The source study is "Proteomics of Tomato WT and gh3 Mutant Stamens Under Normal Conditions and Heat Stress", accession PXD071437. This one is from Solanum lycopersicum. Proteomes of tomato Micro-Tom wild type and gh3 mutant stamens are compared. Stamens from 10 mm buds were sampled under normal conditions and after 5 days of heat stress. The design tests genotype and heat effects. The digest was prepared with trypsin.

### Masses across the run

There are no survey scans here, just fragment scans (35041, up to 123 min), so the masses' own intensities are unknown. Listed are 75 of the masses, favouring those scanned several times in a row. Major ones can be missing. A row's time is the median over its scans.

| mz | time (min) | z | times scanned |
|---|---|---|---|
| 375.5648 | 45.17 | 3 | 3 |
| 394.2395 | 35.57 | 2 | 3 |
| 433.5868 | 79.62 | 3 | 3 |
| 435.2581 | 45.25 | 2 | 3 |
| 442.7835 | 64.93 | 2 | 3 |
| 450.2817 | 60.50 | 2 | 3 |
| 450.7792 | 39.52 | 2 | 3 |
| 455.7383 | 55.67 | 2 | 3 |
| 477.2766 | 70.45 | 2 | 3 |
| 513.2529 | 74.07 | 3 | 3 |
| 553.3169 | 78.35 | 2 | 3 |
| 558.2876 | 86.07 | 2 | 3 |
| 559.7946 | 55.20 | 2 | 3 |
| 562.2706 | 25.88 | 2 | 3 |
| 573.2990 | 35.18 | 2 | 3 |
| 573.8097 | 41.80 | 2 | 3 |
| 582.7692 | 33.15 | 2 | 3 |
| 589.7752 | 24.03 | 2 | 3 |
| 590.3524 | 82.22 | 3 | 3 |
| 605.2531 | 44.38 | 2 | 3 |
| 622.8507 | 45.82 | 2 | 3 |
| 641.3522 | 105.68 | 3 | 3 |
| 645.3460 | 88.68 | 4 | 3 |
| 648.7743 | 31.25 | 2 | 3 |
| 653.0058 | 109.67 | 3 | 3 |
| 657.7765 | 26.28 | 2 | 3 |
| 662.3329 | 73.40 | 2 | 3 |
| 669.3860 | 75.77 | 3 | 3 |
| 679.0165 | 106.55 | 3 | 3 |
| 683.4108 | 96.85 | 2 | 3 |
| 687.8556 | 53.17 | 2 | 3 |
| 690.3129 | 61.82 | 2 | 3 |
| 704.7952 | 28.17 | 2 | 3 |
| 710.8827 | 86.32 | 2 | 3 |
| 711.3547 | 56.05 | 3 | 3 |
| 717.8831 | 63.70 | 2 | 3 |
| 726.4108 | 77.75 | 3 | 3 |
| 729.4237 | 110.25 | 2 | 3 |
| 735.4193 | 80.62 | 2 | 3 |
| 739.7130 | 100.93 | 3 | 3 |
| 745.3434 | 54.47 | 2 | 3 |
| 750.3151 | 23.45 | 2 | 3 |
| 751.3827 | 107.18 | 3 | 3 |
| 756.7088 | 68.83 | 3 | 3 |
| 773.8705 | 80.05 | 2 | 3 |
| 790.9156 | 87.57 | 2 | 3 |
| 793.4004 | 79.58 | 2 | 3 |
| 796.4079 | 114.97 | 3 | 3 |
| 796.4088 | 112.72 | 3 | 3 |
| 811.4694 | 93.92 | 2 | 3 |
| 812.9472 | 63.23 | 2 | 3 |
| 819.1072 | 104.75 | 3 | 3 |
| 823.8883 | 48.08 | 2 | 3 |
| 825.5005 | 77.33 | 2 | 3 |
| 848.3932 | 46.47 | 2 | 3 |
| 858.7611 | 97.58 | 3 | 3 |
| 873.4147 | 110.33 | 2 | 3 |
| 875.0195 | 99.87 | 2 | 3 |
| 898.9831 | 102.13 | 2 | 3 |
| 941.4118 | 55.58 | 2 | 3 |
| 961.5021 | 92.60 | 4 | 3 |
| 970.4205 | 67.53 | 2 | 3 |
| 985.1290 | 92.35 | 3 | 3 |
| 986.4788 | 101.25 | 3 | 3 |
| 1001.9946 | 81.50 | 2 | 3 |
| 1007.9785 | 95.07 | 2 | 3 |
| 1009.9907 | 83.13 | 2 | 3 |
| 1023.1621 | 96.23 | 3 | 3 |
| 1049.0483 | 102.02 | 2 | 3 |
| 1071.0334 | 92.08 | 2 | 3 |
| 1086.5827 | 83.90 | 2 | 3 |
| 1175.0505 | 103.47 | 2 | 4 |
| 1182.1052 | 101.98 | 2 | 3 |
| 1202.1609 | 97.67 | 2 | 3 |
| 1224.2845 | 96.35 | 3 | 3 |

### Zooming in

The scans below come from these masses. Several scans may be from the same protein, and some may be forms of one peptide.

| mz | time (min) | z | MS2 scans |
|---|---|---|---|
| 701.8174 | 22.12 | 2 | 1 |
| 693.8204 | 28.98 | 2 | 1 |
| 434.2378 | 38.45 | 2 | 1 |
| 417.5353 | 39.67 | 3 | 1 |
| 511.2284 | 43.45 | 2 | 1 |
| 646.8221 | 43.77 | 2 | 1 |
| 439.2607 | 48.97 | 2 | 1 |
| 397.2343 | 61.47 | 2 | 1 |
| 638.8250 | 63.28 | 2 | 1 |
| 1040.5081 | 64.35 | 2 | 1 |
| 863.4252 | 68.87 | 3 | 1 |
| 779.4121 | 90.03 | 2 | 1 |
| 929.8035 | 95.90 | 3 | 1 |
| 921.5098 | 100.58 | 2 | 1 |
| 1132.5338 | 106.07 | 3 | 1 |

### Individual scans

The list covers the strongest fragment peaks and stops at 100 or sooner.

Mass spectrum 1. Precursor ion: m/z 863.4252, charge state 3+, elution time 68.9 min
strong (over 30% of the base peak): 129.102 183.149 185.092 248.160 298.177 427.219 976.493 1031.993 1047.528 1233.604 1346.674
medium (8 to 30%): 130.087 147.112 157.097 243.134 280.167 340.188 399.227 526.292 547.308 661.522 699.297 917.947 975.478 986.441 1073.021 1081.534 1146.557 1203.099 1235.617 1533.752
Marked peaks: y1 +K at 147.112, y2 +T at 248.160, y5 +ADI at 547.308, y9 at 976.493, y10 +A at 1047.528, y12 +GE at 1233.604, y13 +L at 1346.674, y20++ at 1031.993, y21++ +V at 1081.534, b2 +SP at 185.092, b3 +L at 298.177, b4 +E at 427.219, b5 +V at 526.292, y1-H2O at 129.102, y1-NH3 at 130.087, y21-NH3++ at 1073.021, b3-H2O at 280.167, a2 at 157.097, internal-LE at 243.134, internal-PLE at 340.188
Call: SPLEVNDAETSVLGEAGKEDADITK (confidence 90%)

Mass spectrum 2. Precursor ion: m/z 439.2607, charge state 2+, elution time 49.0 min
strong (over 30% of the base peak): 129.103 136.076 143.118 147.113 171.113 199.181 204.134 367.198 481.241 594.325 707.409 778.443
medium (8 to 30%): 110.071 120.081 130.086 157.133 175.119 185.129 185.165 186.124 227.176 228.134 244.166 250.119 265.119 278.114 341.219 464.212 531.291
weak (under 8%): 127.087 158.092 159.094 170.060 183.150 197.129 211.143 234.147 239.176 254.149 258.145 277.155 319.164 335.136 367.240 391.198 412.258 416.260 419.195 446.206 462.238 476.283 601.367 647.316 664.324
Marked peaks: y1 +K at 147.113, y2 +G at 204.134, y3 +Y at 367.198, y4 +N at 481.241, y5 +I at 594.325, y6 +L at 707.409, y7 +A at 778.443, b2 +VA at 171.113, y1-H2O at 129.103, y1-NH3 at 130.086, y2-H2O at 186.124, y4-NH3 at 464.212, a2 at 143.118, internal-AL-CO at 157.133, internal-AL at 185.129, internal-LI-CO at 199.181, internal-LI at 227.176, internal-IN at 228.134, internal-NY-CO at 250.119, internal-NY at 278.114, internal-NYG at 335.136, internal-LIN at 341.219, internal-INY at 391.198, internal-ALIN at 412.258, imm Y at 136.076
Call: VALINYGK (confidence 99%)

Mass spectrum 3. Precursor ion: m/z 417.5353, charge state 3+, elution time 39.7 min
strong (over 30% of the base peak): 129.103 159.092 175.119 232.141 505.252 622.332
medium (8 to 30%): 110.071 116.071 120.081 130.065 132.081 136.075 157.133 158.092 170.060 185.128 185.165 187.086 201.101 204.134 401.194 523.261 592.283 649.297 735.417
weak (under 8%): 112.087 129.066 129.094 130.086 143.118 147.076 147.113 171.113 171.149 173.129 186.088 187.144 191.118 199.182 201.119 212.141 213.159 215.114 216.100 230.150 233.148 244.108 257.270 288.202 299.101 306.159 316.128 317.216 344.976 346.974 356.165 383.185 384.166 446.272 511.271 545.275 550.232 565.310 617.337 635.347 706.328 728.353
Marked peaks: y1 +R at 175.119, y2 +G at 232.141, y4 +SW at 505.252, y5 +S at 592.283, y6 +N at 706.328, b2 +TK at 230.150, b4 +WE at 545.275, y1-NH3 at 158.092, y2-NH3 at 215.114, y3-NH3 at 401.194, y3-NH3++ at 201.101, b2-H2O at 212.141, internal-WG at 244.108, internal-WE at 316.128, imm R-NH3 at 112.087, imm W at 159.092
Call: TKWENSSWGR (confidence 98%)

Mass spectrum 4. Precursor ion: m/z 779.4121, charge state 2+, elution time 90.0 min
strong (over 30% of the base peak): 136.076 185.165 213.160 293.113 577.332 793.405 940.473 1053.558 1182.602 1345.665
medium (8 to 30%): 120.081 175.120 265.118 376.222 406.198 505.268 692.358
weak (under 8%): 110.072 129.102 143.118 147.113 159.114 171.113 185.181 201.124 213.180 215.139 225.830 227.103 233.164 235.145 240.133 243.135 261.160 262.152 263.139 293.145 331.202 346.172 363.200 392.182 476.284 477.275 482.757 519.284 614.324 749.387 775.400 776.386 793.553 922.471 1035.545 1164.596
Marked peaks: y1 +R at 175.120, y2 +S at 262.152, y3 +T at 363.200, y4 +L at 476.284, y5 +T at 577.332, y6 +D at 692.358, y7 +T at 793.405, y8 +F at 940.473, y9 +L at 1053.558, y10 +E at 1182.602, y11 +Y at 1345.665, b2 +LV at 213.160, b3 +Y at 376.222, b4 +E at 505.268, y3-NH3 at 346.172, y7-H2O at 775.400, y7-NH3 at 776.386, y8-H2O at 922.471, y9-H2O at 1035.545, y10-H2O at 1164.596, a2 at 185.165, a4 at 477.275, internal-TL at 215.139, internal-LF-CO at 233.164, internal-VY-CO at 235.145, internal-EL at 243.135, internal-LF at 261.160, internal-VY at 263.139, internal-YE-CO at 265.118, internal-YE at 293.113, internal-VYE at 392.182, internal-YEL at 406.198, imm F at 120.081, imm Y at 136.076
Call: LVYELFTDTLTSR (confidence 99%)

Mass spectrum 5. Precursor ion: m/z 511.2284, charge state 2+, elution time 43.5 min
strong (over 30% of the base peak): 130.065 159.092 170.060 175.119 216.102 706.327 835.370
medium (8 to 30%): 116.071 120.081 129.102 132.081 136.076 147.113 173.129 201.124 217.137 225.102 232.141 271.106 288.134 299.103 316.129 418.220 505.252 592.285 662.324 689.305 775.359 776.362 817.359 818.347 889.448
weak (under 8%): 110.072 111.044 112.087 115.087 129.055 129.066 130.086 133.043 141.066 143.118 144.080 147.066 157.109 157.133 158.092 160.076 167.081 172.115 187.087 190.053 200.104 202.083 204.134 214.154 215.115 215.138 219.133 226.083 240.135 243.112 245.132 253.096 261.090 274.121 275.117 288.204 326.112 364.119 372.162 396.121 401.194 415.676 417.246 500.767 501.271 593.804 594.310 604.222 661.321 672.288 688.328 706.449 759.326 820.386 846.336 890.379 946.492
Against scan 3, the neutral mass is about 229.14 Da lighter. The peaks in common include scan 3's y1, y2, y4, y5 and y6. Shifted by that mass: scan 3's b4 to 316.129 (b2 here).
Marked peaks: y1 +R at 175.119, y2 +G at 232.141, y3 +W at 418.220, y4 +S at 505.252, y5 +S at 592.285, y6 +N at 706.327, y7 +E at 835.370, b2 +WE at 316.129, y1-H2O at 157.109, y1-NH3 at 158.092, y2-NH3 at 215.115, y3-NH3 at 401.194, y6-NH3 at 689.305, y7-H2O at 817.359, y7-NH3 at 818.347, a2 at 288.134, internal-NS at 202.083, internal-SW at 274.121, imm R-NH3 at 112.087, imm W at 159.092
Call: WENSSWGR (confidence 99%)

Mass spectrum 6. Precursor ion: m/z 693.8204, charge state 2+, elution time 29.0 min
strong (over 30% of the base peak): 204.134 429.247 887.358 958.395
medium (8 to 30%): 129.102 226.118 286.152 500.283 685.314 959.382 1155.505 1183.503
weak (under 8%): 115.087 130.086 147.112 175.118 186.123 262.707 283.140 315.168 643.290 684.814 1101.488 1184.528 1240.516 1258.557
Marked peaks: y1 +K at 147.112, y2 +G at 204.134, y4 +PQ at 429.247, y5 +A at 500.283, y10 at 1101.488, b2 +[Acetyl]-SR at 286.152, b5 +PME at 643.290, b7 +ED at 887.358, b8 +A at 958.395, b10 +PQ at 1183.503, y1-H2O at 129.102, y1-NH3 at 130.086, y2-H2O at 186.123, y3-NH3 at 315.168, a10 at 1155.505, precursor-H2O++ at 684.814, internal-PQ at 226.118, internal-PQG at 283.140, precursor-H2O++ iso1 at 685.314
Call: [Acetyl]-SRPMEEDAPQGK (confidence 99%)

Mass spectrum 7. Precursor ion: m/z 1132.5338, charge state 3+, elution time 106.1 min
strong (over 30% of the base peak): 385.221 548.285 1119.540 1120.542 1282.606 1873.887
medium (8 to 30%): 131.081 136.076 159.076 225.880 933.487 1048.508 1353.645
Marked peaks: y3 +HTK at 385.221, y4 +Y at 548.285, y8 at 933.487, y9 +D at 1048.508, y10 +A at 1119.540, b2 +SA at 159.076, b11 at 1282.606, b12 +A at 1353.645, a2 at 131.081, imm Y at 136.076, y10 iso1 at 1120.542
Call: SATDFQVYQELAGLSGLDFAYADNTAVYHTK (confidence 90%)

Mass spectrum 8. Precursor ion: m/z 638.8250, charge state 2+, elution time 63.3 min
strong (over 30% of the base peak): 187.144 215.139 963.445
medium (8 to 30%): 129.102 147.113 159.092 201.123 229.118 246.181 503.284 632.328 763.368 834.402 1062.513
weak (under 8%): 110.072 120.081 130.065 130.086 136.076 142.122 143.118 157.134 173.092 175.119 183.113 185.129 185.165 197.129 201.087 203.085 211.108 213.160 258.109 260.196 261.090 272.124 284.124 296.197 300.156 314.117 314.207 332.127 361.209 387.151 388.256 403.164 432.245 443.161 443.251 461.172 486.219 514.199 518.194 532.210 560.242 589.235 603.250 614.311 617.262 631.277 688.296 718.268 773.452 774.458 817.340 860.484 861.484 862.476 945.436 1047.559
Marked peaks: y1 +K at 147.113, y2 +V at 246.181, y3 +D at 361.209, y4 +A at 432.245, y5 +A at 503.284, y6 +E at 632.328, y7 +M at 763.368, y8 +A at 834.402, y9 +E at 963.445, y10 +V at 1062.513, b2 +TL at 215.139, b3 +V at 314.207, b4 +E at 443.251, y1-H2O at 129.102, y1-NH3 at 130.086, y6-H2O at 614.311, y9-H2O at 945.436, b2-H2O at 197.129, b3-H2O at 296.197, a2 at 187.144, internal-EA-CO at 173.092, internal-LV-CO at 185.165, internal-EA at 201.087, internal-VE-CO at 201.123, internal-AM at 203.085, internal-VE-H2O at 211.108, internal-LV at 213.160, internal-VE at 229.118, internal-AAD at 258.109, internal-ME at 261.090, internal-EAA at 272.124, internal-VEA at 300.156, internal-EAM-H2O at 314.117, internal-EAM at 332.127, internal-EAAD at 387.151, internal-AMEA at 403.164, internal-EAME at 461.172
Call: TLVEAMEAADVK (confidence 99%)

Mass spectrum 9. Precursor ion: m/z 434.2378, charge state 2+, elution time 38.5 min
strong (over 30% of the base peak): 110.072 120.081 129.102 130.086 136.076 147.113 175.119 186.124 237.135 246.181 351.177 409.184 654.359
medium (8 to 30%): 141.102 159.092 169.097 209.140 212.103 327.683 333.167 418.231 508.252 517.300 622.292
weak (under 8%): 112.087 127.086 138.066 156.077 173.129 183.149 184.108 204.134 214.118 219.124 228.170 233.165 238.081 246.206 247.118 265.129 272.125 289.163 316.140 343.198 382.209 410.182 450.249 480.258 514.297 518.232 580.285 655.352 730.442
Marked peaks: none made
Call: unknown

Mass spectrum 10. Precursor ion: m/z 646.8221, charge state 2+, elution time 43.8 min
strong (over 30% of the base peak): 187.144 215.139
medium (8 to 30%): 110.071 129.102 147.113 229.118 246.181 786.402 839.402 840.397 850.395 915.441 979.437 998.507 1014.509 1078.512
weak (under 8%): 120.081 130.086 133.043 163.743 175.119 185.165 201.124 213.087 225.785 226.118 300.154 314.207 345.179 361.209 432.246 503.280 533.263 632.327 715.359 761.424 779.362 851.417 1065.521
Against scan 8, this peptide measures about 15.99 Da heavier. Shared peaks include that scan's b2, b3, y1, y2, y3, y4, y5 and y6. Moved by the same mass: scan 8's y7 to 779.362, y8 to 850.395, y9 to 979.437, y10 to 1078.512.
Marked peaks: y1 +K at 147.113, y2 +V at 246.181, y3 +D at 361.209, y4 +A at 432.246, y5 +A at 503.280, y6 +E at 632.327, y7 +M[Oxidation] at 779.362, y8 +A at 850.395, y9 +E at 979.437, y10 +V at 1078.512, b2 +TL at 215.139, b3 +V at 314.207, y1-H2O at 129.102, y1-NH3 at 130.086, y7-CH4SO at 715.359, y8-CH4SO at 786.402, y9-CH4SO at 915.441, y10-CH4SO at 1014.509, a2 at 187.144, internal-VE-CO at 201.124, internal-VE at 229.118, internal-VEA at 300.154
Call: TLVEAM[Oxidation]EAADVK (confidence 99%)

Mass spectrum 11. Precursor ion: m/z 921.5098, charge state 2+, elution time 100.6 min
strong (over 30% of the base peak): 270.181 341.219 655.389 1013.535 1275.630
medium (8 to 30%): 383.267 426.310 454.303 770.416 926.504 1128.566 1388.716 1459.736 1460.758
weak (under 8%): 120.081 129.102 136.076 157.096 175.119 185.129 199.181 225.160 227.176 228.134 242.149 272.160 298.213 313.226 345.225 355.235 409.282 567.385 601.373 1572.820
Marked peaks: y1 +R at 175.119, y3 +GL at 345.225, y7 at 655.389, y8 +D at 770.416, y10 +GV at 926.504, y11 +S at 1013.535, y12 +D at 1128.566, y13 +F at 1275.630, y14 +I at 1388.716, y16 +IA at 1572.820, b2 +GV at 157.096, b3 +I at 270.181, b4 +I at 383.267, b5 +A at 454.303, b6 +I at 567.385, a2 at 129.102, a5 at 426.310, internal-IA at 185.129, internal-II-CO at 199.181, internal-II at 227.176, internal-AGL at 242.149, internal-IIA at 298.213, imm F at 120.081
Call: GVIIAIFDSGVDPAAAGLR (confidence 99%)

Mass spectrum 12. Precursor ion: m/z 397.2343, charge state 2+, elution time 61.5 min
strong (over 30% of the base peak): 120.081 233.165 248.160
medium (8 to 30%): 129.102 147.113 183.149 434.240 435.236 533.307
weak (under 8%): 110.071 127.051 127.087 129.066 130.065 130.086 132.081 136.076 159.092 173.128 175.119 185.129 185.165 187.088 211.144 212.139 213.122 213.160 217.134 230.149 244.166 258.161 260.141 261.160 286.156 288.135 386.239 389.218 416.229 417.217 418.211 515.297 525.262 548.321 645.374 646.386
Marked peaks: none made
Call: none found

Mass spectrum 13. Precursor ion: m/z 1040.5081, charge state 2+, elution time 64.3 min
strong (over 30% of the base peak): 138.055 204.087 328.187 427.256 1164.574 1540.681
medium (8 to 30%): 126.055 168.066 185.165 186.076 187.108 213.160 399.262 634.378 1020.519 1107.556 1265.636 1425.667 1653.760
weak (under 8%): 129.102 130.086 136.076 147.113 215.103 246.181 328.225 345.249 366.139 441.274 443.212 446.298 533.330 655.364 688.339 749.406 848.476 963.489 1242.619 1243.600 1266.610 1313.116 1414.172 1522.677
Marked peaks: y1 +K at 147.113, y2 +V at 246.181, y3 +V at 345.249, y4 +T at 446.298, y5 +S at 533.330, y6 +T at 634.378, y7 +D at 749.406, y8 +V at 848.476, y10 +GD at 1020.519, y11 +S at 1107.556, y12 +G at 1164.574, y13 +T at 1265.636, y14 +C[Carbamidomethyl] at 1425.667, y15 +D at 1540.681, y16 +I at 1653.760, b2 +VI at 213.160, b3 +D at 328.187, b4 +V at 427.256, b6 +ID at 655.364, y1-H2O at 129.102, y1-NH3 at 130.086, y3-NH3 at 328.225, y15-H2O at 1522.677, a2 at 185.165, a4 at 399.262, internal-DV-CO at 187.108, internal-DV at 215.103, internal-IDVI at 441.274, internal-DVID at 443.212
Call: VIDVIDC[Carbamidomethyl]TGSGDVDTSTVVK (confidence 99%)

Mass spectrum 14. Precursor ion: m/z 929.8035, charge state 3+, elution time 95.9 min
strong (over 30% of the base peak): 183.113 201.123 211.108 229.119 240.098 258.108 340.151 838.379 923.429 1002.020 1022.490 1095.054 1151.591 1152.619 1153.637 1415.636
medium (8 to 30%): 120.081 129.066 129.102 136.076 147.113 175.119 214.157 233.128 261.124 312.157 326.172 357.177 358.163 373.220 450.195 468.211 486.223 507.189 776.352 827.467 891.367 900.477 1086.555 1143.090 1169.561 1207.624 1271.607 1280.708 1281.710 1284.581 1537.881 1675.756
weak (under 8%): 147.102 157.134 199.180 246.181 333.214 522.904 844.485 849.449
Marked peaks: y1 +K at 147.113, y2 +V at 246.181, y3 +S at 333.214, y7 at 827.467, y10 +PLD at 1152.619, y11 +K at 1280.708, y14 +GTV at 1537.881, y15++ +C[Carbamidomethyl] at 849.449, y18++ +GFT at 1002.020, y20++ +GE at 1095.054, y21++ +I at 1151.591, b2 +EV at 229.119, b3 +E at 358.163, b4 +Q at 486.223, b23++ at 1271.607, y1-H2O at 129.102, y20-NH3++ at 1086.555, y21-NH3++ at 1143.090, b2-H2O at 211.108, b3-H2O at 340.151, b4-H2O at 468.211, a2 at 201.123, internal-EQ-H2O at 240.098, internal-EQ at 258.108, internal-PLD at 326.172, internal-VEQ at 357.177, imm F at 120.081
Call: EVEQIGEGFTC[Carbamidomethyl]GTVKPLDFVTFSVK (confidence 99%)
Likely interfering peptide: ALPYMDFVFGNETEAR [z=2] - y1 at 175.119, y7 at 776.352, b7 at 838.379, y9 at 1022.490, y10 at 1169.561, y11 at 1284.581, y12 at 1415.636

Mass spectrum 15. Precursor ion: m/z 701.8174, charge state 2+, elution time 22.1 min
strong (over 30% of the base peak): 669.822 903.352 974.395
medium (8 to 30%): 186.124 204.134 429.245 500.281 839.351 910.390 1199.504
Against scan 6, this peptide measures about 15.99 Da heavier. Recurring here: that scan's y2, y4 and y5. Moved by the same mass: scan 6's b7 to 903.352, b8 to 974.395, b10 to 1199.504.
Marked peaks: y2 +GK at 204.134, y4 +PQ at 429.245, y5 +A at 500.281, b7 at 903.352, b8 +A at 974.395, b10 +PQ at 1199.504, y2-H2O at 186.124, b7-CH4SO at 839.351, b8-CH4SO at 910.390, precursor-CH4SO++ at 669.822
Call: [Acetyl]-SRPM[Oxidation]EEDAPQGK (confidence 90%)

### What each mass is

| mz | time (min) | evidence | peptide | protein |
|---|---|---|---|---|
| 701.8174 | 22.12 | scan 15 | [Acetyl]-SRPM[Oxidation]EEDAPQGK | Small nuclear ribonucleoprotein Sm D2 (A0A3Q7I6X8) |
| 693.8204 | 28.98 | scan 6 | [Acetyl]-SRPMEEDAPQGK | Small nuclear ribonucleoprotein Sm D2 (A0A3Q7I6X8) |
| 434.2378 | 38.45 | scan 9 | no label | - |
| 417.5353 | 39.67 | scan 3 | TKWENSSWGR | Large ribosomal subunit protein eL14 domain-containing protein (A0A3Q7J0J5) |
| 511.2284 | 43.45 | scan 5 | WENSSWGR | Large ribosomal subunit protein eL14 domain-containing protein (A0A3Q7J0J5) |
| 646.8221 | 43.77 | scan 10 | TLVEAM[Oxidation]EAADVK | Large ribosomal subunit protein eL14 domain-containing protein (A0A3Q7J0J5) |
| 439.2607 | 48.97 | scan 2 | VALINYGK | Large ribosomal subunit protein eL14 domain-containing protein (A0A3Q7J0J5) |
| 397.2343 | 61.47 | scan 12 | no label | - |
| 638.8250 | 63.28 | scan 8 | TLVEAMEAADVK | Large ribosomal subunit protein eL14 domain-containing protein (A0A3Q7J0J5) |
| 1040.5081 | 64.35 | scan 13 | VIDVIDC[Carbamidomethyl]TGSGDVDTSTVVK | Tripeptidyl-peptidase 2 (A0A494G9Z3) |
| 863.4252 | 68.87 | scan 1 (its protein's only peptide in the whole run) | SPLEVNDAETSVLGEAGKEDADITK | CPL domain-containing protein (A0A3Q7EFA5) (rests on one peptide) |
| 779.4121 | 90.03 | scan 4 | LVYELFTDTLTSR | Tripeptidyl-peptidase 2 (A0A494G9Z3) |
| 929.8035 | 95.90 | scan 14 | EVEQIGEGFTC[Carbamidomethyl]GTVKPLDFVTFSVK | Vacuolar membrane protease (A0A3Q7FZF2) |
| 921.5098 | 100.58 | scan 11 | GVIIAIFDSGVDPAAAGLR | Tripeptidyl-peptidase 2 (A0A494G9Z3) |
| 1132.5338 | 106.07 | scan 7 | SATDFQVYQELAGLSGLDFAYADNTAVYHTK | Vacuolar membrane protease (A0A3Q7FZF2) |

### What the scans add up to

- Scans 2, 3, 5, 8 and 10: 4 peptides of Large ribosomal subunit protein eL14 domain-containing protein (LOC101252219, A0A3Q7J0J5). These scans cover residues 12-19 and 70-91 of its 133 residues.
- Scans 4, 11 and 13: 3 peptides of Tripeptidyl-peptidase 2 (LOC101250292, A0A494G9Z3). These scans cover residues 87-105, 114-133 and 167-179 of its 219 residues.
- Scans 7 and 14: 2 peptides of Vacuolar membrane protease (LOC101256275, A0A3Q7FZF2). These scans cover residues 283-313 and 704-728 of its 891 residues.